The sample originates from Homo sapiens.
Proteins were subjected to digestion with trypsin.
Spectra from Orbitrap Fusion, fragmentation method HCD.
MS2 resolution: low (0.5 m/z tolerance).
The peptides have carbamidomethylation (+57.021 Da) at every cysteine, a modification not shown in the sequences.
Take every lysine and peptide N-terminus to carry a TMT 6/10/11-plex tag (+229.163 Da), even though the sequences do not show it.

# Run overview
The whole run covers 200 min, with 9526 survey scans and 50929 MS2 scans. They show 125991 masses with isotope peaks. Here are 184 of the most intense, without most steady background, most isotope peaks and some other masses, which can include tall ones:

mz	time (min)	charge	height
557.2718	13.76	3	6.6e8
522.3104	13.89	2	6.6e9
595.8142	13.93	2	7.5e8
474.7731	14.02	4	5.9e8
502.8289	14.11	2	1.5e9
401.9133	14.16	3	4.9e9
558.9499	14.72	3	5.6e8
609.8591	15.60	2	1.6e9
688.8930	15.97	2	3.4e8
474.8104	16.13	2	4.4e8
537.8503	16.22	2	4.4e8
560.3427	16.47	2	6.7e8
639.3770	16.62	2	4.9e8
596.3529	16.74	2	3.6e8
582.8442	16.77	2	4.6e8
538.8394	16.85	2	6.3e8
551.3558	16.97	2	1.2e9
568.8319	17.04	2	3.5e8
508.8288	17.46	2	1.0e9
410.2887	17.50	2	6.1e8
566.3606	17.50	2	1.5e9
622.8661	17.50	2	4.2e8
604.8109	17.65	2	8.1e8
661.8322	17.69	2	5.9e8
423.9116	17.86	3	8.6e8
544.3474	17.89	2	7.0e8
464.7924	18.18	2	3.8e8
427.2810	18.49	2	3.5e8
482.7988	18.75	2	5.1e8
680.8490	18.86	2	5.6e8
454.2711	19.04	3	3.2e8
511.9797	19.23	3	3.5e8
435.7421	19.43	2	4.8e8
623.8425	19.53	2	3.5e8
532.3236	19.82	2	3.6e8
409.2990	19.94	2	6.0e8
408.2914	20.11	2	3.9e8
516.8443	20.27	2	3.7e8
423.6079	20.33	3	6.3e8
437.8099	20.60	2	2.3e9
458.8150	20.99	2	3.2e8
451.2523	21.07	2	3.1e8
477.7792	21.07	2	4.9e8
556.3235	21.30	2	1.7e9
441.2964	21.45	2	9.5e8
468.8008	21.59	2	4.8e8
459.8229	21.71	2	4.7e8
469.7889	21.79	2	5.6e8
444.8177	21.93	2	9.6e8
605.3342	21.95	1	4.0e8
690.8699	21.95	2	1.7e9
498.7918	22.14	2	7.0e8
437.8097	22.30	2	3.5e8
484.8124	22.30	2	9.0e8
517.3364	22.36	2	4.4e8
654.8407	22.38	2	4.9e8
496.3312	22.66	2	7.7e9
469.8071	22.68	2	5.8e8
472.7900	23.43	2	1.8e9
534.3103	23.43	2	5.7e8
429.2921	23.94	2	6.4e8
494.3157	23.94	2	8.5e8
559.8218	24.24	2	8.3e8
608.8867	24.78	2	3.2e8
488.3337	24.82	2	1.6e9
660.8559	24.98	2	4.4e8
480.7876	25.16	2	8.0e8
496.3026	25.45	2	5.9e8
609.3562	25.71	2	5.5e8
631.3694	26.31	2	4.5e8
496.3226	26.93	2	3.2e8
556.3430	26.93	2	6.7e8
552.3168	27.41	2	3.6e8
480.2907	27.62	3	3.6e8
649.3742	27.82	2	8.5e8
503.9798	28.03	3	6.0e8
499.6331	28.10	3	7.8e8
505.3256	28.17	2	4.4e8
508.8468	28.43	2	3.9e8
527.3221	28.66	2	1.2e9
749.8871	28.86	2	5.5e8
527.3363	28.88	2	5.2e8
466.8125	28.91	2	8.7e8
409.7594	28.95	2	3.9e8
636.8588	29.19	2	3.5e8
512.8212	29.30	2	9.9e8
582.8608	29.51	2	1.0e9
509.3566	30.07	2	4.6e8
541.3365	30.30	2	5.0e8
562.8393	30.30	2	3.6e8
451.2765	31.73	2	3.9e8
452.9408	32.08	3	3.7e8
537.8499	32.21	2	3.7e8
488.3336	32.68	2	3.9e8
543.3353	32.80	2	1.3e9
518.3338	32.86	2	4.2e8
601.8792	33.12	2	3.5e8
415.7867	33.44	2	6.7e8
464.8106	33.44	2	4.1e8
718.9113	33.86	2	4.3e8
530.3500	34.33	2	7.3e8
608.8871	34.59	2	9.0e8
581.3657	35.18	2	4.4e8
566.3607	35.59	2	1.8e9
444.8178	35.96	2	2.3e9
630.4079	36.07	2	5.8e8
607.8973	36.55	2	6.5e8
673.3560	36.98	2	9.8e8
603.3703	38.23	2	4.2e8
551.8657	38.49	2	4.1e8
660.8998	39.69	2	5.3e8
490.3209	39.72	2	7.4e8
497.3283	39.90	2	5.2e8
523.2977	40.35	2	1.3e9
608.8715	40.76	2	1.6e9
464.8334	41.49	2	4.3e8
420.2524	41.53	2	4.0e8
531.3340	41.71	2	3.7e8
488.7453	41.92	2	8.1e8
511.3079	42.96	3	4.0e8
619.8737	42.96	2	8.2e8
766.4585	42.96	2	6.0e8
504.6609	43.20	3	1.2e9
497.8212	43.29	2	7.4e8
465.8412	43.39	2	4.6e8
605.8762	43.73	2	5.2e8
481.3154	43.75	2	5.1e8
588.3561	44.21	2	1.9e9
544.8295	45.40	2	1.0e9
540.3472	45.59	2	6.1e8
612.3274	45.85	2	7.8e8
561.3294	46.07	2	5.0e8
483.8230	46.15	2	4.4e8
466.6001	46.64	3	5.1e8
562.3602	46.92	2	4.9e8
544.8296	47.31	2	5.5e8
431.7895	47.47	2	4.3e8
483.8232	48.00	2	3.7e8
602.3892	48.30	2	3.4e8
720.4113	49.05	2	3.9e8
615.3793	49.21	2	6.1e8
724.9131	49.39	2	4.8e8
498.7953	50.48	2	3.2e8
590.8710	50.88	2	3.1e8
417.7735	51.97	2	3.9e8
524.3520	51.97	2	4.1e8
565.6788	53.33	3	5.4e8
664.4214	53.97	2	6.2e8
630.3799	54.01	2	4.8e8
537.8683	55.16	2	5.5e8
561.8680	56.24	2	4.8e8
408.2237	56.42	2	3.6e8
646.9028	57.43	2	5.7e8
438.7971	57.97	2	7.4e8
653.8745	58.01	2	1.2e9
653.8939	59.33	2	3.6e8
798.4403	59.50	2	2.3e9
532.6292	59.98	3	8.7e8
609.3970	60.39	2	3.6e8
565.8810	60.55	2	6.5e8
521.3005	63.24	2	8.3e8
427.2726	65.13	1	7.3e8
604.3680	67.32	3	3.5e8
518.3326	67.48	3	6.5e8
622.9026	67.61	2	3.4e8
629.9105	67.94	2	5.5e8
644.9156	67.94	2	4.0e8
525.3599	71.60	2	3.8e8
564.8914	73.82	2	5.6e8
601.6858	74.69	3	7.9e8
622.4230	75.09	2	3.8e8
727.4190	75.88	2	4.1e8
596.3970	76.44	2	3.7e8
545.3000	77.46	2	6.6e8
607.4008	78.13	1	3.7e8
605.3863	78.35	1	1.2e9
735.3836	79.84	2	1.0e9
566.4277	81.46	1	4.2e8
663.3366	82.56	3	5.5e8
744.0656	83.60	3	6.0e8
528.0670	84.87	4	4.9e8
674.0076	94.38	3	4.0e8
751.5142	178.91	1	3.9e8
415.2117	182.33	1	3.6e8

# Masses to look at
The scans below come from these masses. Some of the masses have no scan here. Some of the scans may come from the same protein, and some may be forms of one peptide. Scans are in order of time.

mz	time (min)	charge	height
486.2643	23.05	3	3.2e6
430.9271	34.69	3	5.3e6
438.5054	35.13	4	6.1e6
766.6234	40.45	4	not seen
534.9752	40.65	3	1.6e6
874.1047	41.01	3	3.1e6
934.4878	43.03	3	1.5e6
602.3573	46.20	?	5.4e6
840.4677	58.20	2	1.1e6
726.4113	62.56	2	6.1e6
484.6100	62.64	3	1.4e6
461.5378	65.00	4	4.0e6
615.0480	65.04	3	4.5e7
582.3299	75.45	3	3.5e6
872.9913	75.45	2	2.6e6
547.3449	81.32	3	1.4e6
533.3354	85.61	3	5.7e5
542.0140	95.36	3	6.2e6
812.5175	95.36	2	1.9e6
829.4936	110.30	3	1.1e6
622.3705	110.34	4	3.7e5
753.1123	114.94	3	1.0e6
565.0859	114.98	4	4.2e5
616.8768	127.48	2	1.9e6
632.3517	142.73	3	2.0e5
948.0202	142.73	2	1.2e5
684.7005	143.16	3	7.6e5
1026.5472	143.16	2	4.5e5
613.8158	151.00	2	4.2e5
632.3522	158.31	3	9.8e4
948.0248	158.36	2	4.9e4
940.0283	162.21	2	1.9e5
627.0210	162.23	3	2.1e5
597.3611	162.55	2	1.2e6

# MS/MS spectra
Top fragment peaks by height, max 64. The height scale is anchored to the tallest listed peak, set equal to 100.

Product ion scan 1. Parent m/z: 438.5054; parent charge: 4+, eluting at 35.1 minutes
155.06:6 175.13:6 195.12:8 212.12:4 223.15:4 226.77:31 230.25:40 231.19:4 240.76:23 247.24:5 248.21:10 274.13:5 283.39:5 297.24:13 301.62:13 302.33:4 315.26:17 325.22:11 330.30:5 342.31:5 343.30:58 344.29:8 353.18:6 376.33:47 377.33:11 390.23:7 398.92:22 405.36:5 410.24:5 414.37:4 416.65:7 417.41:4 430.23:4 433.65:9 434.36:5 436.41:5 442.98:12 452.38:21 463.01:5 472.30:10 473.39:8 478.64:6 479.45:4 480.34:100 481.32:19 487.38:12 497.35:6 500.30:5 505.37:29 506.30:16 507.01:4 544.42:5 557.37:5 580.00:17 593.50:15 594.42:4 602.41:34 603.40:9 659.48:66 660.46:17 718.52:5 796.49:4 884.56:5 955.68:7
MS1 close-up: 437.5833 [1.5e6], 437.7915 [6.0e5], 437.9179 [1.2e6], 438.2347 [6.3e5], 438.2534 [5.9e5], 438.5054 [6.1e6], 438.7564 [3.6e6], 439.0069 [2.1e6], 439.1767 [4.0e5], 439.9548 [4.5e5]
Top hit: LHIFSGAHGPEK, 0.99
Source protein: Mediator of DNA damage checkpoint protein 1 (MDC1, Q14676)
Matched peaks:
240.76: b2++
297.24: b3++
315.26: a1+
330.30: y4++
343.30: b1+
376.33: y1+
377.33: y1+ isotope
398.92: y5++
414.37: b5++
442.98: b6++
452.38: a2+
463.01: y7++
480.34: b2+
481.32: b2+ isotope
487.38: y2-H2O+
505.37: y2+
580.00: y9++
593.50: b3+
594.42: b3+ isotope
602.41: y3+
603.40: y3+ isotope
659.48: y4+
660.46: y4+ isotope
796.49: y5+
884.56: b6+
955.68: b7+

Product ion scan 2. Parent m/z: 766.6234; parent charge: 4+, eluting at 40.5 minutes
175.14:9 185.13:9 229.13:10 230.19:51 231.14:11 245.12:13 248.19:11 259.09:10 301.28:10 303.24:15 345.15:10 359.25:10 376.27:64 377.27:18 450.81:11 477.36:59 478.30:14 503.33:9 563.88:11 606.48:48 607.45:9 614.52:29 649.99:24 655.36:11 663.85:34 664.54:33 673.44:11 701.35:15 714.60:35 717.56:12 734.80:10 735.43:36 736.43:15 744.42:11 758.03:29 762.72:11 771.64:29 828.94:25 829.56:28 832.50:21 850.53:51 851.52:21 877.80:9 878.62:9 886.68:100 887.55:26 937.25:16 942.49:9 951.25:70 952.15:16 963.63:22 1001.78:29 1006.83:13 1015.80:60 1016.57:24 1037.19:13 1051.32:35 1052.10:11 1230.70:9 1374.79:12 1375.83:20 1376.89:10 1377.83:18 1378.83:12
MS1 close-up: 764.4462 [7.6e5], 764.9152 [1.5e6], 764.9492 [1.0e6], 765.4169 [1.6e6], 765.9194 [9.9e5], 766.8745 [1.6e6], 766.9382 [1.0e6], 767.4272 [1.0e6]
Top hit: ASNGNARPETVTNDDEEALDEETK, 0.99
Source protein: RNA-binding protein 25 (RBM25, P49756)
Matched peaks:
301.28: b1+
376.27: y1+
377.27: y1+ isotope
450.81: b7++
477.36: y2+
478.30: y2+ isotope
563.88: b9++
606.48: y3+
607.45: y3+ isotope
614.52: b10++
655.36: b5-H2O+
663.85: b11++
673.44: b5+
714.60: b12++
735.43: y4+
736.43: y4+ isotope
744.42: b6+
771.64: b13++
828.94: b14++
832.50: y5-H2O+
850.53: y5+
851.52: y5+ isotope
886.68: b15++
951.25: b16++
963.63: y6+
1015.80: b17++
1051.32: b18++

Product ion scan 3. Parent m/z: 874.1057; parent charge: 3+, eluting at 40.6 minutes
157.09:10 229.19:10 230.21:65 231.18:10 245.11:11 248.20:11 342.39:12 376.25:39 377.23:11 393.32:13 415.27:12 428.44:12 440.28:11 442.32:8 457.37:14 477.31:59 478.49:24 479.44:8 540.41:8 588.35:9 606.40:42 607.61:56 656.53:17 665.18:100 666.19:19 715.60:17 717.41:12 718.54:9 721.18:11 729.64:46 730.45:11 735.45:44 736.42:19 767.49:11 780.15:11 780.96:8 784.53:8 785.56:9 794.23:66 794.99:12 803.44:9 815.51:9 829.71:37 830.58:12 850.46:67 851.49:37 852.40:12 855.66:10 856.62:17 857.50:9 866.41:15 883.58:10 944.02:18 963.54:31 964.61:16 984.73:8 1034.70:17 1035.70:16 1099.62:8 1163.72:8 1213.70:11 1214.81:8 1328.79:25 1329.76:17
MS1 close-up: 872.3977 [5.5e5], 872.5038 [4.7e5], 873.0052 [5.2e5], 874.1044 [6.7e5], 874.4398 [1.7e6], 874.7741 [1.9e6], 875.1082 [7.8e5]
Relative to scan 2, the neutral mass is about 443.17 Da lighter. Recurring here: scan 2's y1+, y2+, y3+, y4+, y5+ and y6+. Moved by the same mass, divided by the ion's charge: scan 2's b7++ to 229.19 (b2++ here), b9++ to 342.39 (b4++ here), b11++ to 442.32 (b6++ here), b14++ to 607.61 (b9++ here), b15++ to 665.18 (b10++ here).
Top hit: ARPETVTNDDEEALDEETK, 0.99
Source protein: RNA-binding protein 25 (RBM25, P49756)
Matched peaks:
229.19: b2++
342.39: b4++
376.25: y1+
377.23: y1+ isotope
440.28: b2-NH3+
442.32: b6++
457.37: b2+
477.31: y2+
478.49: y2+ isotope
588.35: y3-H2O+
606.40: y3+
607.61: b9++
665.18: b10++
717.41: y4-H2O+
729.64: b11++
735.45: y4+
736.42: y4+ isotope
767.49: b5-NH3+
784.53: b5+
794.23: b12++
829.71: b13++
850.46: y5+
851.49: y5+ isotope
883.58: b6+
963.54: y6+
964.61: y6+ isotope
984.73: b7+
1163.72: y8+
1213.70: b9+
1214.81: b9+ isotope
1328.79: b10+
1329.76: b10+ isotope

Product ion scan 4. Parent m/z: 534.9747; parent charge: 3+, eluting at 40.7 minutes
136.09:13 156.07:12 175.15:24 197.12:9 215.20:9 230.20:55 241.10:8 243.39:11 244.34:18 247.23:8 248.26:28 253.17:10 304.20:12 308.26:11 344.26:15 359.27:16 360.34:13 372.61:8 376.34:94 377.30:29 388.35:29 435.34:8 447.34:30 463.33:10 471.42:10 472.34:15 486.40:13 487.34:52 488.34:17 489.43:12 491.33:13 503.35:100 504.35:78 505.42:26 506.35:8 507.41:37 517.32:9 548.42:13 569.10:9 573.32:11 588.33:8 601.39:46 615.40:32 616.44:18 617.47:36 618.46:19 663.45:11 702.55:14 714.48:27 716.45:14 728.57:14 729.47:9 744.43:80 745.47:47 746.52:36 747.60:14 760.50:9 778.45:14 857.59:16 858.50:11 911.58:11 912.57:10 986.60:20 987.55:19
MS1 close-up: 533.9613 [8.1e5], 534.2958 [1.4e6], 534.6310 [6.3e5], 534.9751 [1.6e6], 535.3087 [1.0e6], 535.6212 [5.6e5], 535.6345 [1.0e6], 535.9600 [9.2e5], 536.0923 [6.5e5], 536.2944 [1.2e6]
Top hit: EQQEIELQK, 0.99
Source protein: Kinesin-like protein KIF16B (KIF16B, Q96L93)
Matched peaks:
359.27: b1+
376.34: y1+
377.30: y1+ isotope
487.34: b2+
488.34: b2+ isotope
504.35: y2+
505.42: y2+ isotope
615.40: b3+
617.47: y3+
618.46: y3+ isotope
744.43: b4+
745.47: b4+ isotope
857.59: b5+
986.60: b6+

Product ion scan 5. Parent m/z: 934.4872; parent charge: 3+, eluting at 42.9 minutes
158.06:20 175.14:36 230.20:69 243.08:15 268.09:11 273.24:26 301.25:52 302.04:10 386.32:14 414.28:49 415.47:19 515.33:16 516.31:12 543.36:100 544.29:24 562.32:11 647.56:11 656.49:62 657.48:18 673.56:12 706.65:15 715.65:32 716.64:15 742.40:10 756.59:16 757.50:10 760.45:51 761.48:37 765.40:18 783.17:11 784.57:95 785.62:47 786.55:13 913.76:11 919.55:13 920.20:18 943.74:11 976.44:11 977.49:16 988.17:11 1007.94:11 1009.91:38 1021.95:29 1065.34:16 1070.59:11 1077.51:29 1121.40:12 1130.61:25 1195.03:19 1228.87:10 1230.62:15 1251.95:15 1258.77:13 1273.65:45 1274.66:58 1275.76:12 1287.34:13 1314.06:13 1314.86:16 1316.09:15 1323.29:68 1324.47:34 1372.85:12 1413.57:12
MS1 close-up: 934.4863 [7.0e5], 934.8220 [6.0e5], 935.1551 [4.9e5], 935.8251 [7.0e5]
Top hit: ALELQPSTSTDRPVTSEPTSQATR, 0.99
Source protein: Mediator of DNA damage checkpoint protein 1 (MDC1, Q14676)
Matched peaks:
175.14: y1+
273.24: a1+
301.25: b1+
386.32: a2+
414.28: b2+
415.47: b2+ isotope
515.33: a3+
543.36: b3+
562.32: y5+
656.49: b4+
657.48: b4+ isotope
673.56: y19+++
715.65: y13++
742.40: y7-H2O+
760.45: y7+
765.40: b12++
784.57: b5+
785.62: b5+ isotope
913.76: b15++
976.44: y9+
1009.91: y19++
1021.95: b17++
1077.51: y10+
1195.03: y22++
1273.65: y12+
1314.06: b23++
1372.85: b11+

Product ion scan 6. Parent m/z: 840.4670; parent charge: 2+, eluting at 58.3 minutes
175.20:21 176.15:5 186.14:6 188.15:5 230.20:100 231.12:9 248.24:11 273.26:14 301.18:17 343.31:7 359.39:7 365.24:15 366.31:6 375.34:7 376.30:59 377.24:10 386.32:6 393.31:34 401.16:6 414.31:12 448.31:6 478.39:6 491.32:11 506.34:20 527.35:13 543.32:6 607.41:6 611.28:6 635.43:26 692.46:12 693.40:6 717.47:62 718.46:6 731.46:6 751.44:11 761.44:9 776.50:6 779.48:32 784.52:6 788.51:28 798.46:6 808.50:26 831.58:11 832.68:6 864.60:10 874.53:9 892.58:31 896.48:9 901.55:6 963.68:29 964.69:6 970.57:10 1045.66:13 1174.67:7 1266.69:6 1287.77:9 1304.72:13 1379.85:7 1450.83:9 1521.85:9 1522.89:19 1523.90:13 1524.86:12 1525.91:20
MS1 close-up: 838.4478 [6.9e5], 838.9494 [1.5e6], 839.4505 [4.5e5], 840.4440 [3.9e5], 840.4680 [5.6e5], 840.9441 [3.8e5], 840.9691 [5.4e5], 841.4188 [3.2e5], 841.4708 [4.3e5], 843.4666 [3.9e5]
Top hit: YLEGSIAPEDK, 0.99
Source protein: Peroxisomal ATPase PEX6 (PEX6, Q13608)
Matched peaks:
359.39: y1-NH3+
365.24: a1+
376.30: y1+
377.24: y1+ isotope
393.31: b1+
478.39: a2+
491.32: y2+
506.34: b2+
607.41: a3+
635.43: b3+
692.46: b4+
693.40: b4+ isotope
717.47: y4+
718.46: y4+ isotope
751.44: a5+
761.44: b5-H2O+
779.48: b5+
788.51: y5+
831.58: parent-H2O++
864.60: a6+
874.53: b6-H2O+
892.58: b6+
901.55: y6+
963.68: b7+
964.69: b7+ isotope
970.57: y7-H2O+
1045.66: y8+
1174.67: y9+
1287.77: y10+
1304.72: b10+

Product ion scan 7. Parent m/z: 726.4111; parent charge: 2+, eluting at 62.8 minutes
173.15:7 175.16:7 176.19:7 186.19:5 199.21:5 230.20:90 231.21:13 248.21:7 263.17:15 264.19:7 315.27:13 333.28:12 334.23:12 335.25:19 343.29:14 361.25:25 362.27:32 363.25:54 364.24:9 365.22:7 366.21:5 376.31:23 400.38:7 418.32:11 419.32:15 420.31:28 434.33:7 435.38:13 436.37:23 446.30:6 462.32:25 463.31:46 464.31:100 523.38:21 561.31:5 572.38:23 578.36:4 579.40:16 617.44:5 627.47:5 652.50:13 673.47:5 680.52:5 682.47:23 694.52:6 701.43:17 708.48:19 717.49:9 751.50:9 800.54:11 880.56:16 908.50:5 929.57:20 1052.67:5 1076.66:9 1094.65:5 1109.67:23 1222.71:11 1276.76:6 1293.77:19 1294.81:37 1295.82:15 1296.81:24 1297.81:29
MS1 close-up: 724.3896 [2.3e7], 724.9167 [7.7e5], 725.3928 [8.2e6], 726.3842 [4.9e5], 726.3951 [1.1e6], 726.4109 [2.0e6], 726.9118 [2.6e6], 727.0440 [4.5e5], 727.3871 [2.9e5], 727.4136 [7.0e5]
Top hit: LGGDEVEFK, 0.99
Source protein: Beta-hexosaminidase subunit beta (HEXB, P07686)
Matched peaks:
315.27: a1+
343.29: b1+
376.31: y1+
400.38: b2+
523.38: y2+
572.38: b4+
652.50: y3+
673.47: a5+
701.43: b5+
717.49: parent-H2O++
751.50: y4+
800.54: b6+
880.56: y5+
929.57: b7+
1052.67: y7+
1076.66: b8+
1109.67: y8+

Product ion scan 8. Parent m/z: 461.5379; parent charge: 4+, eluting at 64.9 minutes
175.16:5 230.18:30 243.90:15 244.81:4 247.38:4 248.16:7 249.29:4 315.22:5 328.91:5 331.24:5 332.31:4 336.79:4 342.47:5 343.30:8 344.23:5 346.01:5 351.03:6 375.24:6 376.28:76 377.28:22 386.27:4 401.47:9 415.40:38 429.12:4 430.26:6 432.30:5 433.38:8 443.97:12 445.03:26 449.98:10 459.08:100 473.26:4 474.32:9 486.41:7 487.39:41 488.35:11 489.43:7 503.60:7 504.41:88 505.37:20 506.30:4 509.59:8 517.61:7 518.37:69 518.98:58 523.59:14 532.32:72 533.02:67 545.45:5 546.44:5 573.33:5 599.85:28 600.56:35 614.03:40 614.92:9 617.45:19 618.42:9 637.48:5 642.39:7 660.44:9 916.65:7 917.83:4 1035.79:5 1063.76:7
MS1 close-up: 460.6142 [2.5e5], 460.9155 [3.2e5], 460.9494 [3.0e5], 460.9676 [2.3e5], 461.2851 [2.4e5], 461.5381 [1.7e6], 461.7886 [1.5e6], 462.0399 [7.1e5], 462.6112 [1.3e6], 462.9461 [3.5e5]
Top hit: KLESFYIQK, 0.99
Source protein: Beta-hexosaminidase subunit beta (HEXB, P07686)
Matched peaks:
376.28: y1+
377.28: y1+ isotope
415.40: b3++
449.98: b4-H2O++
459.08: b4++
486.41: y2-H2O+
504.41: y2+
505.37: y2+ isotope
523.59: b5-H2O++
532.32: b5++
614.03: b6++
617.45: y3+
618.42: y3+ isotope
916.65: b4+
917.83: b4+ isotope
1063.76: b5+

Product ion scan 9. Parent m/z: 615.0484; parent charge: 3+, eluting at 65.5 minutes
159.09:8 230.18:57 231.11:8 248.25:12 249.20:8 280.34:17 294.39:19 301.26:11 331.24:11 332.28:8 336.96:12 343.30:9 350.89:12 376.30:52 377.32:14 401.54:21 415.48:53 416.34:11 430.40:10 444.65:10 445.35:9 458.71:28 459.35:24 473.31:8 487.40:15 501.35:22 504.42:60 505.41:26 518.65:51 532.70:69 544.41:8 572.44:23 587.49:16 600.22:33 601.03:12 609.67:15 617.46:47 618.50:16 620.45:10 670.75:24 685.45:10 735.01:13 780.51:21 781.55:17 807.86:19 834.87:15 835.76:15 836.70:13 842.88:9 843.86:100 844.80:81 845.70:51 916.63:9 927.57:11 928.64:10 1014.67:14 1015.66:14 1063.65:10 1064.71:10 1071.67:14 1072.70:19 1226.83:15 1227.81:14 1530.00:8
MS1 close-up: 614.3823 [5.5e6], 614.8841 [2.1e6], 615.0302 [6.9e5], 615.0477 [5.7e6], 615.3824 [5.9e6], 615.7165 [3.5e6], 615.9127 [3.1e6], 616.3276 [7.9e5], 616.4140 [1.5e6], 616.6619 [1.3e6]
Same neutral mass as scan 8, at another charge. Recurring here: scan 8's b3++, b4+, b4++, b5+, b5++, y1+, y2+ and y3+.
Top hit: KLESFYIQK, 0.99
Source protein: Beta-hexosaminidase subunit beta (HEXB, P07686)
Matched peaks:
294.39: b1++
350.89: b2++
376.30: y1+
377.32: y1+ isotope
415.48: b3++
458.71: b4++
487.40: y2-NH3+
504.42: y2+
505.41: y2+ isotope
532.70: b5++
572.44: y7++
587.49: b1+
617.46: y3+
618.50: y3+ isotope
670.75: b7++
780.51: y4+
916.63: b4+
927.57: y5+
1014.67: y6+
1063.65: b5+
1226.83: b6+
1227.81: b6+ isotope

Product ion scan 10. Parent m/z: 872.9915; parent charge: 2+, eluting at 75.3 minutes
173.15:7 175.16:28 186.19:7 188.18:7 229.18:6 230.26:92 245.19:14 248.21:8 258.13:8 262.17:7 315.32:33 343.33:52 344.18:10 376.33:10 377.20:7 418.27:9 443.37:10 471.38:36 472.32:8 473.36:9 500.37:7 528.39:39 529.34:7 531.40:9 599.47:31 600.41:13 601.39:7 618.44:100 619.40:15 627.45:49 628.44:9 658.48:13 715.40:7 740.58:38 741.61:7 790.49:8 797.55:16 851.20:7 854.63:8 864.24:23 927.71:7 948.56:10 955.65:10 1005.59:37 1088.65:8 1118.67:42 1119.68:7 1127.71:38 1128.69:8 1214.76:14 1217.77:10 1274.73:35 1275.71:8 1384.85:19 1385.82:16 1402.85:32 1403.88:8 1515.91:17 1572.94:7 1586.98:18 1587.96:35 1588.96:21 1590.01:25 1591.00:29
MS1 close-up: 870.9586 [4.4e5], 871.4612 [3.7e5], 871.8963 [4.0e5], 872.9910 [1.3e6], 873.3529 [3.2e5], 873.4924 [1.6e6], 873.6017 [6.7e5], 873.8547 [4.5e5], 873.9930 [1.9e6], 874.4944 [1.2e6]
Top hit: LQGVLGGTGDSLGVSR, 0.99
Source protein: Peroxisomal ATPase PEX6 (PEX6, Q13608)
Matched peaks:
175.16: y1+
245.19: y2-NH3+
262.17: y2+
315.32: a1+
343.33: b1+
418.27: y4+
443.37: a2+
471.38: b2+
472.32: b2+ isotope
500.37: a3+
528.39: b3+
529.34: b3+ isotope
531.40: y5+
599.47: a4+
618.44: y6+
619.40: y6+ isotope
627.45: b4+
628.44: b4+ isotope
715.40: y7-H2O+
740.58: b5+
741.61: b5+ isotope
790.49: y8+
797.55: b6+
854.63: b7+
864.24: parent-H2O++
927.71: a8+
948.56: y10+
955.65: b8+
1005.59: y11+
1118.67: y12+
1119.68: y12+ isotope
1127.71: b10+
1128.69: b10+ isotope
1214.76: b11+
1217.77: y13+
1274.73: y14+
1275.71: y14+ isotope
1384.85: b13+
1402.85: y15+
1403.88: y15+ isotope

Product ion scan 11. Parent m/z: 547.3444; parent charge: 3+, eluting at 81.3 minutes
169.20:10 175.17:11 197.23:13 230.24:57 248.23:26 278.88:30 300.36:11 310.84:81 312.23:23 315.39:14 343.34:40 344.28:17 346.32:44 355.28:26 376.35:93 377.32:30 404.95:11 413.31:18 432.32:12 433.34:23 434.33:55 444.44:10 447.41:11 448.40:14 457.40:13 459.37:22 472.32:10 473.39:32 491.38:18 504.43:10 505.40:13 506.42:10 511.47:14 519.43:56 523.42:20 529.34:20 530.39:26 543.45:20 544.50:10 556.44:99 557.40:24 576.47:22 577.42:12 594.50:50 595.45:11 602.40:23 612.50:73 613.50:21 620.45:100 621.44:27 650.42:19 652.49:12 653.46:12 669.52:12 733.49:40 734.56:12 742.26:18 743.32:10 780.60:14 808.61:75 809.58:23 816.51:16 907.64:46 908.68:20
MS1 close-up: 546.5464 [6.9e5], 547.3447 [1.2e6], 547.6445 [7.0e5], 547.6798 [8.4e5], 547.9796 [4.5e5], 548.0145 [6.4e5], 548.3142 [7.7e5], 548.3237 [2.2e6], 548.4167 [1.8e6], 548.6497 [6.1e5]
Top hit: IPATPVVIPM(ox)K, 0.99
Source protein: Mediator of DNA damage checkpoint protein 1 (MDC1, Q14676)
Matched peaks:
310.84: y3++
315.39: a1+
343.34: b1+
346.32: b5-H2O++
355.28: b5++
376.35: y1+
377.32: y1+ isotope
404.95: b6++
505.40: y2-H2O+
523.42: y2+
594.50: b4-H2O+
595.45: b4-H2O+ isotope
602.40: y3-H2O+
612.50: b4+
613.50: b4+ isotope
620.45: y3+
621.44: y3+ isotope
733.49: y4+
734.56: y4+ isotope
808.61: b6+
809.58: b6+ isotope
907.64: b7+
908.68: b7+ isotope

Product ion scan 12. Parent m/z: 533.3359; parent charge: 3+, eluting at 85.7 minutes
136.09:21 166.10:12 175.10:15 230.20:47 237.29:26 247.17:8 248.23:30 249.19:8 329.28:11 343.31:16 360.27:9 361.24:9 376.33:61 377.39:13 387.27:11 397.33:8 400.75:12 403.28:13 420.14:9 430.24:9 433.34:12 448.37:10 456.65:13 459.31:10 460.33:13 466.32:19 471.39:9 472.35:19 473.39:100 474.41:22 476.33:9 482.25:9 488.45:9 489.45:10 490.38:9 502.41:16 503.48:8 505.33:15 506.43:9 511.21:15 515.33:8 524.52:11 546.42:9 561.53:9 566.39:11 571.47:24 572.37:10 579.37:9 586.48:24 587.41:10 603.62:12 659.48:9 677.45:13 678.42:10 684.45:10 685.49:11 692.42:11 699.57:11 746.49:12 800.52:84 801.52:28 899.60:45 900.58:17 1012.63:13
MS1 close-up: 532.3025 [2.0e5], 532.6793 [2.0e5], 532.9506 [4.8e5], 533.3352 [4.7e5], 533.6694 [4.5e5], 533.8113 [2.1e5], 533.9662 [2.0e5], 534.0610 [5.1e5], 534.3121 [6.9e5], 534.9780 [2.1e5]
Top hit: ELVNDVILPK, 0.99
Source protein: Neurobeachin-like protein 1 (NBEAL1, Q6ZS30)
Matched peaks:
376.33: y1+
377.39: y1+ isotope
400.75: b5++
472.35: b2+
473.39: y2+
474.41: y2+ isotope
571.47: b3+
572.37: b3+ isotope
586.48: y3+
587.41: y3+ isotope
685.49: b4+
699.57: y4+
800.52: b5+
801.52: b5+ isotope
899.60: b6+
900.58: b6+ isotope
1012.63: b7+

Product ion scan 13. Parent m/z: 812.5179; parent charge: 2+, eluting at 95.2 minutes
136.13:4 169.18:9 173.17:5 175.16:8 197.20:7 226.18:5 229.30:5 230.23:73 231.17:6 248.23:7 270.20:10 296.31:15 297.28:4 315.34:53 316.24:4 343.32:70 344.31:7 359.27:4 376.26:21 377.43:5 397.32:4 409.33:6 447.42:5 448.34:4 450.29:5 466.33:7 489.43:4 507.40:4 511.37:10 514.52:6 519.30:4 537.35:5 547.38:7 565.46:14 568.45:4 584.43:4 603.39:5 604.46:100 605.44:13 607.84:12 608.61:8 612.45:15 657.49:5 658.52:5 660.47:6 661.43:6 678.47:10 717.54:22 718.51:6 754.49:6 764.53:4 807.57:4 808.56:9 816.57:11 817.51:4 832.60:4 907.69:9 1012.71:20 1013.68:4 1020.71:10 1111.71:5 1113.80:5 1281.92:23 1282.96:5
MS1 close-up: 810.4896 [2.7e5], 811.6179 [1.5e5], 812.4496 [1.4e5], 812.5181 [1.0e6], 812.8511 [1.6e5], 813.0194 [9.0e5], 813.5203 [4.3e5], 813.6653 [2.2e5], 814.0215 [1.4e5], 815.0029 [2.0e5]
Relative to scan 11, the neutral mass is about 15.99 Da lighter. Recurring here: scan 11's b1+, b4+, b6+, b7+ and y1+. Moved by the same mass: that scan's y2+ to 507.40, y3+ to 604.46, y4+ to 717.54.
Top hit: IPATPVVIPMK, 0.99
Source protein: Mediator of DNA damage checkpoint protein 1 (MDC1, Q14676)
Matched peaks:
315.34: a1+
343.32: b1+
359.27: y1-NH3+
376.26: y1+
377.43: y1+ isotope
489.43: y2-H2O+
507.40: y2+
511.37: b3+
584.43: a4+
604.46: y3+
605.44: y3+ isotope
612.45: b4+
717.54: y4+
718.51: y4+ isotope
808.56: b6+
816.57: y5+
817.51: y5+ isotope
907.69: b7+
1012.71: y7+
1013.68: y7+ isotope
1020.71: b8+
1113.80: y8+
1281.92: y10+
1282.96: y10+ isotope

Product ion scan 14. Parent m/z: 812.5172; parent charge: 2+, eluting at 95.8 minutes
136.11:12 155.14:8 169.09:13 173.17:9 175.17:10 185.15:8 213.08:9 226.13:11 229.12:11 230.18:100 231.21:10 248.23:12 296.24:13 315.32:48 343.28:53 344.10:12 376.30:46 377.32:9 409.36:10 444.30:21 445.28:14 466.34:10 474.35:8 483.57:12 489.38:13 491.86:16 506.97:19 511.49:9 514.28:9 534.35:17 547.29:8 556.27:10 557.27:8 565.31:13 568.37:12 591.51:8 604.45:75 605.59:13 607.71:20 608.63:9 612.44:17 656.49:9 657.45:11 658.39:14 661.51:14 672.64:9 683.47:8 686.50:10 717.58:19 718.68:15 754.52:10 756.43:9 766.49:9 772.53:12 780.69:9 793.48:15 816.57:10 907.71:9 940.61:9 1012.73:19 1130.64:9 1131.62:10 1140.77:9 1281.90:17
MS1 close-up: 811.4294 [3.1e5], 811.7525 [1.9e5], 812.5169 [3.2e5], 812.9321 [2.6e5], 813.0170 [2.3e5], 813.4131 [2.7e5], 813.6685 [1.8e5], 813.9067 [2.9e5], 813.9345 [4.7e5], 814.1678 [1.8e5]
The same precursor as scan 13. Shared peaks include that scan's b4+, b7+, y1+, y3+, y4+, y5+, y7+ and y10+.
Top hit: IPATPVVIPMK, 0.99
Source protein: Mediator of DNA damage checkpoint protein 1 (MDC1, Q14676)
Matched peaks:
315.32: a1+
343.28: b1+
376.30: y1+
377.32: y1+ isotope
489.38: y2-H2O+
506.97: y7++
511.49: b3+
604.45: y3+
605.59: y3+ isotope
612.44: b4+
717.58: y4+
816.57: y5+
907.71: b7+
1012.73: y7+
1281.90: y10+

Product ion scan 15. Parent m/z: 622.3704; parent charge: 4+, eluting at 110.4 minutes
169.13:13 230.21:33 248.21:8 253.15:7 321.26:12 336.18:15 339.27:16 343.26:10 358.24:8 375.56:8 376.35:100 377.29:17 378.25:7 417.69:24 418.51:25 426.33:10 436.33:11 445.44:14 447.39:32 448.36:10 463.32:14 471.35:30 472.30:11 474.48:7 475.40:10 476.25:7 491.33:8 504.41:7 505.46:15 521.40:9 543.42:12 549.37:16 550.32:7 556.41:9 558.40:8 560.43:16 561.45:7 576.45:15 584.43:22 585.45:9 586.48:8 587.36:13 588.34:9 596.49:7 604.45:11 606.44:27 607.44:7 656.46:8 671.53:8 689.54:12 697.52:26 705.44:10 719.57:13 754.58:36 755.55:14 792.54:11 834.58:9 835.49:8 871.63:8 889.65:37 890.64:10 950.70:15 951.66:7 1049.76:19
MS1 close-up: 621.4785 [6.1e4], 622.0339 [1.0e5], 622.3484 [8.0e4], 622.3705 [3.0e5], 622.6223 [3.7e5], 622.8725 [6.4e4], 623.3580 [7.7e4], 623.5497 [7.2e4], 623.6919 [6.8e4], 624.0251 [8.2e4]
Top hit: GSPLLGPVVPGPSPIPSVTEK, 0.99
Source protein: Centromere protein F (CENPF, P49454)
Matched peaks:
253.15: y2++
376.35: y1+
377.29: y1+ isotope
445.44: y6++
471.35: b3+
472.30: b3+ isotope
505.46: y2+
556.41: a4+
584.43: b4+
585.45: b4+ isotope
606.44: y3+
607.44: y3+ isotope
697.52: b5+
705.44: y4+
719.57: y12++
754.58: b6+
755.55: b6+ isotope
792.54: y5+
871.63: y6-H2O+
889.65: y6+
890.64: y6+ isotope
950.70: b8+
951.66: b8+ isotope
1049.76: b9+

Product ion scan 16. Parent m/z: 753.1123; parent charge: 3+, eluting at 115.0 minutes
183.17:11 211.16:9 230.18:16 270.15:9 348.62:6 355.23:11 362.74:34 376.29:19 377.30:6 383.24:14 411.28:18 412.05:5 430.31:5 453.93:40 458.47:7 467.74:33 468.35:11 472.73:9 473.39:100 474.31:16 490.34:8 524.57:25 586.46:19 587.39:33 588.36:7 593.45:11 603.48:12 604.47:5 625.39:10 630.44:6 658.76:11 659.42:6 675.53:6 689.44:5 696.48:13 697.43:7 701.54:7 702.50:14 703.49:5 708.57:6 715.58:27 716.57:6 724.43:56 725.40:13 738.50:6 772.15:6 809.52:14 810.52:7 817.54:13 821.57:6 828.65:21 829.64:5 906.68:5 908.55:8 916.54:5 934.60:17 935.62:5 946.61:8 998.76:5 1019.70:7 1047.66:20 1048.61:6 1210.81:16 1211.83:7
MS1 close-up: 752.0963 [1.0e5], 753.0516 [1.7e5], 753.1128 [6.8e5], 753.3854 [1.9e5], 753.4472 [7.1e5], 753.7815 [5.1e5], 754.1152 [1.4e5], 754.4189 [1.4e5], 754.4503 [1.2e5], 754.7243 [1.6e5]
Top hit: DLEHPLLPDGILEIPK, 0.99
Source protein: RecQ-mediated genome instability protein 1 (RMI1, Q9H9A7)
Matched peaks:
362.74: b4++
376.29: y1+
377.30: y1+ isotope
411.28: b5++
430.31: a2+
458.47: b2+
467.74: b6++
473.39: y2+
474.31: y2+ isotope
524.57: b7++
586.46: y3+
587.39: b3+
588.36: b3+ isotope
630.44: b9++
658.76: b10++
696.48: a4+
715.58: y4+ or b11++
724.43: b4+
725.40: b4+ isotope
772.15: b12++
821.57: b5+
828.65: y5+
829.64: y5+ isotope
916.54: b6-H2O+
934.60: b6+
935.62: b6+ isotope
998.76: y7+
1019.70: a7+
1047.66: b7+
1048.61: b7+ isotope
1210.81: y9+
1211.83: y9+ isotope

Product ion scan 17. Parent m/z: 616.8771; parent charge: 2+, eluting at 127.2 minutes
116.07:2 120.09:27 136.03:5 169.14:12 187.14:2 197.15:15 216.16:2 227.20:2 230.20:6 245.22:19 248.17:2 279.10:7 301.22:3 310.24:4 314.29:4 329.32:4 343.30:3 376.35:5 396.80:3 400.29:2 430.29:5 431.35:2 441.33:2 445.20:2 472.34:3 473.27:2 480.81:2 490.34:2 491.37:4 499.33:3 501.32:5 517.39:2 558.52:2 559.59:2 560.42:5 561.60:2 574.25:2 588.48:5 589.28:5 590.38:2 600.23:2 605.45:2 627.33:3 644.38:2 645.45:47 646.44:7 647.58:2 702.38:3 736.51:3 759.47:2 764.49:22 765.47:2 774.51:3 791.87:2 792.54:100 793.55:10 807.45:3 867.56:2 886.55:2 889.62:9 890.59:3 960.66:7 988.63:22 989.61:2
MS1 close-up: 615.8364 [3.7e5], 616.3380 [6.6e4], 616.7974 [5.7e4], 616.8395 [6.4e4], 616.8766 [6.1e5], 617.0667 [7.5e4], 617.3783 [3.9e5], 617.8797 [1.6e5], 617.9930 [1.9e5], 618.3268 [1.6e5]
Top hit: VTASGFPVIL, 0.85; VTAGSFPVIL, 0.10
Source protein: Beta-hexosaminidase subunit beta (HEXB, P07686)
Matched peaks (best match):
120.09: imm. F
227.20: y2-H2O+
245.22: y2+
301.22: a1+
329.32: b1+
430.29: b2+
441.33: y4+
501.32: b3+
560.42: a4+
645.45: y6+
646.44: y6+ isotope
764.49: a6+
774.51: b6-H2O+
792.54: b6+
793.55: b6+ isotope
886.55: y9-H2O+
889.62: b7+
890.59: b7+ isotope
960.66: a8+
988.63: b8+
989.61: b8+ isotope

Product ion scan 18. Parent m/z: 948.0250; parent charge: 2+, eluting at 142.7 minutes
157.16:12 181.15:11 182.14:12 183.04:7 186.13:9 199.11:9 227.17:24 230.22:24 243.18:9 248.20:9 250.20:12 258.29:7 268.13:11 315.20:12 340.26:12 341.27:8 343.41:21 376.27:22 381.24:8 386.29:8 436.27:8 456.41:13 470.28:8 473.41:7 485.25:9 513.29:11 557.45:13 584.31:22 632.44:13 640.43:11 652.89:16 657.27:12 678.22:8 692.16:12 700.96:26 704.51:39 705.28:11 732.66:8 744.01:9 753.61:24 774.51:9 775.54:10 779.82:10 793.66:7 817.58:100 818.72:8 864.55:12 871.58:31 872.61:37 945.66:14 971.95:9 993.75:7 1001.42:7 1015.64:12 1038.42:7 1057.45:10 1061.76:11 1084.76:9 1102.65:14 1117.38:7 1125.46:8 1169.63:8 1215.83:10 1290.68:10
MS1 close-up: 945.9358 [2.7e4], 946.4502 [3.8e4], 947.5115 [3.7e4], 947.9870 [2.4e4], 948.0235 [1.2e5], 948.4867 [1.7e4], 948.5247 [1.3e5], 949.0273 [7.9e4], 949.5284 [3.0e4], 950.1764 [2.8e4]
Top hit: IITM(ox)LPTSINAIEAY, 0.99
Source protein: 3-hydroxyisobutyrate dehydrogenase, mitochondrial (HIBADH, P31937)
Matched peaks:
182.14: y1+
343.41: b1+
456.41: b2+
557.45: b3+
704.51: b4+
793.66: y7+
817.58: b5+
818.72: b5+ isotope
1015.64: b7+
1084.76: b8-H2O+
1102.65: b8+
1215.83: b9+

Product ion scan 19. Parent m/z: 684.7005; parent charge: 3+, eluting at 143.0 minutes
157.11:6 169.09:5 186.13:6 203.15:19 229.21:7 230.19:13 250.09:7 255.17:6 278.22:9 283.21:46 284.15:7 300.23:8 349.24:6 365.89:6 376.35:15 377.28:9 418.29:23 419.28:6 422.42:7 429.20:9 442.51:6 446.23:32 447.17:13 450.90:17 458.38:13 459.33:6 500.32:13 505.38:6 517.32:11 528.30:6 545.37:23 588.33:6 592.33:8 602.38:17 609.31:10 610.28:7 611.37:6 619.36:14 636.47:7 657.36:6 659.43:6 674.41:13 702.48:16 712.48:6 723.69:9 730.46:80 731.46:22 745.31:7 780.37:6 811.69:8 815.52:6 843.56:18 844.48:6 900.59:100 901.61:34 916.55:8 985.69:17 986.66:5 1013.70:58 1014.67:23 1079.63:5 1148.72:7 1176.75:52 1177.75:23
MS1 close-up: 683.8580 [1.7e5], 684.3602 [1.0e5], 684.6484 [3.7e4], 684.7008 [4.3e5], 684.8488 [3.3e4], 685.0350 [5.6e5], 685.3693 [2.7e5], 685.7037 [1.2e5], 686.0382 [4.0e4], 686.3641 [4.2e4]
Top hit: LDSGQLGLYPANYVEAI, 0.99
Source protein: Protein kinase C and casein kinase substrate in neurons protein 1 (PACSIN1, Q9BY11)
Matched peaks:
203.15: y2+
450.90: b7++
458.38: b2+
517.32: a3+
545.37: b3+
602.38: b4+
702.48: a5+
712.48: b5-H2O+
730.46: b5+
731.46: b5+ isotope
811.69: b13++
815.52: a6+
843.56: b6+
844.48: b6+ isotope
900.59: b7+
901.61: b7+ isotope
916.55: b15-H2O++
1013.70: b8+
1014.67: b8+ isotope
1176.75: b9+
1177.75: b9+ isotope

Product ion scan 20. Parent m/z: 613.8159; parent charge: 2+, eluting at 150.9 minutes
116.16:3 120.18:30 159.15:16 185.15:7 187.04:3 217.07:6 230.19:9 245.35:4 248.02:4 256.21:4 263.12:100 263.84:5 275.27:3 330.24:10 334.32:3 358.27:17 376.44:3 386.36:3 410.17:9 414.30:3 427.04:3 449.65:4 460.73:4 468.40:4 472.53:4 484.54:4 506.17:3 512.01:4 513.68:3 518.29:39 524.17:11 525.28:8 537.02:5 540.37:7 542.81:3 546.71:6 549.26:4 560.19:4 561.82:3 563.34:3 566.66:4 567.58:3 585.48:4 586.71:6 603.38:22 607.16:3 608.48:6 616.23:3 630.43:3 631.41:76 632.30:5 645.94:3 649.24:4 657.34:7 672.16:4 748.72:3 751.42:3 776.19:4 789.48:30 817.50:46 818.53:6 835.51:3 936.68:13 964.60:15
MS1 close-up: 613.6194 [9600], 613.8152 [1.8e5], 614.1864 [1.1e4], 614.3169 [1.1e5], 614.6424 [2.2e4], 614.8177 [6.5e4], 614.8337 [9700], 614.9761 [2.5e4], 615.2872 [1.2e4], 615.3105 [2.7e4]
Top hit: QCLWFPF, 0.90
Source protein: Hepatocyte growth factor (HGF, P14210)
Matched peaks:
120.18: imm. F
159.15: imm. W
263.12: y2+
330.24: a1+
358.27: b1+
410.17: y3+
518.29: b2+
603.38: a3+
631.41: b3+
632.30: b3+ isotope
789.48: a4+
817.50: b4+
818.53: b4+ isotope
964.60: b5+

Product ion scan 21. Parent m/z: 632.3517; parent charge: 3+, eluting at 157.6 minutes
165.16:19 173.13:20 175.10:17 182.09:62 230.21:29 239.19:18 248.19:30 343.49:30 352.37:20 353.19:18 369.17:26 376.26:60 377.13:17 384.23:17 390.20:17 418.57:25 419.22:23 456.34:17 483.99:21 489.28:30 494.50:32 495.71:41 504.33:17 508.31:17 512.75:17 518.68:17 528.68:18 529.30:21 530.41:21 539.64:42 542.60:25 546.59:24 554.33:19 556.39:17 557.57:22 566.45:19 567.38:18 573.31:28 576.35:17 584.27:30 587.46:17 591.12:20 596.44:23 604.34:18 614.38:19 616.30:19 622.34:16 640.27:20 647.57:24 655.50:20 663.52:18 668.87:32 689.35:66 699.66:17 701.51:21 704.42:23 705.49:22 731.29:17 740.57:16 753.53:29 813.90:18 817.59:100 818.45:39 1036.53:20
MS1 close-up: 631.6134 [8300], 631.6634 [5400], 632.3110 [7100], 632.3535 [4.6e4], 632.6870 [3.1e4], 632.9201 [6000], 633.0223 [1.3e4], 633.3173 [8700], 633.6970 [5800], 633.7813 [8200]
The same neutral mass as scan 18, at another charge, but 15 min later. The peaks in common include that scan's b1+, b2+, b3+, b4+, b5+ and y1+.
Top hit: IITM(ox)LPTSINAIEAY, 0.99
Source protein: 3-hydroxyisobutyrate dehydrogenase, mitochondrial (HIBADH, P31937)
Matched peaks:
182.09: y1+
343.49: b1+
456.34: b2+
539.64: b3-H2O+
557.57: b3+
566.45: y5+
704.42: b4+
817.59: b5+
818.45: b5+ isotope

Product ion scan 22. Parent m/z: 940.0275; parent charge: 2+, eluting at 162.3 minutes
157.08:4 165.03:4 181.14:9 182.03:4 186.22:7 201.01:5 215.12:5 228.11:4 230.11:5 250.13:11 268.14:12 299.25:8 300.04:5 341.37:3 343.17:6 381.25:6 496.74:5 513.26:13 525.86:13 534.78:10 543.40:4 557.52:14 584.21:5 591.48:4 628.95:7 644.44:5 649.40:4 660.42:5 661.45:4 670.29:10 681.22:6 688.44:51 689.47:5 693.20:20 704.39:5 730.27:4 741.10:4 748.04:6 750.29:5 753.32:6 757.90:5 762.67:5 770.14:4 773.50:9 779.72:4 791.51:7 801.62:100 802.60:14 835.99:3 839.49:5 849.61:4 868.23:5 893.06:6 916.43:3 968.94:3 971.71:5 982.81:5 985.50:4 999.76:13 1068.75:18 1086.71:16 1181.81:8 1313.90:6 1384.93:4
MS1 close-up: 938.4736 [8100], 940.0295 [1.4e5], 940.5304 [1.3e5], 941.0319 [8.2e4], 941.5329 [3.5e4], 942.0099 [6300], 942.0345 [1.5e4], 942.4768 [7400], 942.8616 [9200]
Relative to scan 21, this peptide measures about 15.99 Da lighter. Shared peaks include that scan's b1+ and b3+. Shifted by that mass: scan 21's b4+ to 688.44, b5+ to 801.62.
Top hit: IITMLPTSINAIEAY, 0.99
Source protein: 3-hydroxyisobutyrate dehydrogenase, mitochondrial (HIBADH, P31937)
Matched peaks:
343.17: b1+
557.52: b3+
660.42: a4+
670.29: b4-H2O+
688.44: b4+
689.47: b4+ isotope
773.50: a5+
801.62: b5+
802.60: b5+ isotope
971.71: a7+
999.76: b7+
1068.75: b8-H2O+
1086.71: b8+
1181.81: b9-H2O+
1313.90: b10+
1384.93: b11+

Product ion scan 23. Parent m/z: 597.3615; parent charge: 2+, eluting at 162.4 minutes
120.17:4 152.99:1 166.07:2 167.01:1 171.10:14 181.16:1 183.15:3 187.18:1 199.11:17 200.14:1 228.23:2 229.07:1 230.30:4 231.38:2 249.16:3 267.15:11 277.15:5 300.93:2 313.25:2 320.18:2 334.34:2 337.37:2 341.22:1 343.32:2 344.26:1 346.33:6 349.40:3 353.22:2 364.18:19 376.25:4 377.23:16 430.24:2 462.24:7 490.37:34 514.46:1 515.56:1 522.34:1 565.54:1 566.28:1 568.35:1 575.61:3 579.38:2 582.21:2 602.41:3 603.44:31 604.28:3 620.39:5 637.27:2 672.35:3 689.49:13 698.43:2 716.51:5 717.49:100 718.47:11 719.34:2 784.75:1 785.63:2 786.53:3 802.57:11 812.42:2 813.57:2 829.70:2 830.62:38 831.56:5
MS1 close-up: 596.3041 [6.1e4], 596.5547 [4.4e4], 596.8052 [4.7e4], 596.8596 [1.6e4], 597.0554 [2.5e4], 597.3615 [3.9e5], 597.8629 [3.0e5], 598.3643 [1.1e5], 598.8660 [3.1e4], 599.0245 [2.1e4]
Top hit: FILNLPTF, 0.99
Source protein: Proteasome subunit beta type-2 (PSMB2, P49721)
Matched peaks:
120.17: imm. F
249.16: y2-H2O+
267.15: y2+
349.40: a1+
364.18: y3+
377.23: b1+
490.37: b2+
603.44: b3+
604.28: b3+ isotope
689.49: a4+
717.49: b4+
718.47: b4+ isotope
802.57: a5+
830.62: b5+
831.56: b5+ isotope

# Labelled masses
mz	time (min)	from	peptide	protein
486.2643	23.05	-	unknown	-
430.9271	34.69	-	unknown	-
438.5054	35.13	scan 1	LHIFSGAHGPEK	MDC1
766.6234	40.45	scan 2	ASNGNARPETVTNDDEEALDEETK	RBM25
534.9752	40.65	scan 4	EQQEIELQK	KIF16B
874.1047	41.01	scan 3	ARPETVTNDDEEALDEETK	RBM25
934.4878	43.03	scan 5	ALELQPSTSTDRPVTSEPTSQATR	MDC1
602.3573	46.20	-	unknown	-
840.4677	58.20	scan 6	YLEGSIAPEDK	PEX6
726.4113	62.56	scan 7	LGGDEVEFK	HEXB
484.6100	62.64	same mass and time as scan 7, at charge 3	LGGDEVEFK	HEXB
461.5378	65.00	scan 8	KLESFYIQK	HEXB
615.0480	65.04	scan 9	KLESFYIQK	HEXB
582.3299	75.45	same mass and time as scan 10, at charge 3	LQGVLGGTGDSLGVSR	PEX6
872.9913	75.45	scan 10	LQGVLGGTGDSLGVSR	PEX6
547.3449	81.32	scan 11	IPATPVVIPM(ox)K	MDC1
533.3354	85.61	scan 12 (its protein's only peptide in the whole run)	ELVNDVILPK	NBEAL1 (rests on one peptide)
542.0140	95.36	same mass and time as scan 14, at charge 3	IPATPVVIPMK	MDC1
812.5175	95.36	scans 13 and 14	IPATPVVIPMK	MDC1
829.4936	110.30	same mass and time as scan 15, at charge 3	GSPLLGPVVPGPSPIPSVTEK	CENPF
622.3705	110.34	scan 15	GSPLLGPVVPGPSPIPSVTEK	CENPF
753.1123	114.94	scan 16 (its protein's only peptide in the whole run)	DLEHPLLPDGILEIPK	RMI1 (rests on one peptide)
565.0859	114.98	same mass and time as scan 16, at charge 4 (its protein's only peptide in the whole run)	DLEHPLLPDGILEIPK	RMI1 (rests on one peptide)
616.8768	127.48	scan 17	VTASGFPVIL	HEXB
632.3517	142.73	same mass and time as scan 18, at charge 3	IITM(ox)LPTSINAIEAY	HIBADH
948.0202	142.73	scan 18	IITM(ox)LPTSINAIEAY	HIBADH
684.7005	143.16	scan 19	LDSGQLGLYPANYVEAI	PACSIN1
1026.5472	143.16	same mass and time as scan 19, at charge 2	LDSGQLGLYPANYVEAI	PACSIN1
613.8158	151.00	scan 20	QCLWFPF	HGF
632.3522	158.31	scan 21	IITM(ox)LPTSINAIEAY	HIBADH
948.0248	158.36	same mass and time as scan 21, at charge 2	IITM(ox)LPTSINAIEAY	HIBADH
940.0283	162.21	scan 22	IITMLPTSINAIEAY	HIBADH
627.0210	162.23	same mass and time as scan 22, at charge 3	IITMLPTSINAIEAY	HIBADH
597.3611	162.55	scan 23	FILNLPTF	PSMB2

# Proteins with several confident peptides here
- Scans 1, 5, 11, 13 and 14: 3 peptides of Mediator of DNA damage checkpoint protein 1 (MDC1, Q14676). These scans cover residues 34-45, 338-348 and 1206-1229 of its 2089 residues.
- Scans 2 and 3: 2 peptides of RNA-binding protein 25 (RBM25, P49756). These scans cover residues 178-201 of its 843 residues.
- Scans 6 and 10: 2 peptides of Peroxisomal ATPase PEX6 (PEX6, Q13608). These scans cover residues 194-209 and 296-306 of its 980 residues.
- Scans 7, 8, 9 and 17: 3 peptides of Beta-hexosaminidase subunit beta (HEXB, P07686). These scans cover residues 351-359, 382-390 and 436-445 of its 556 residues.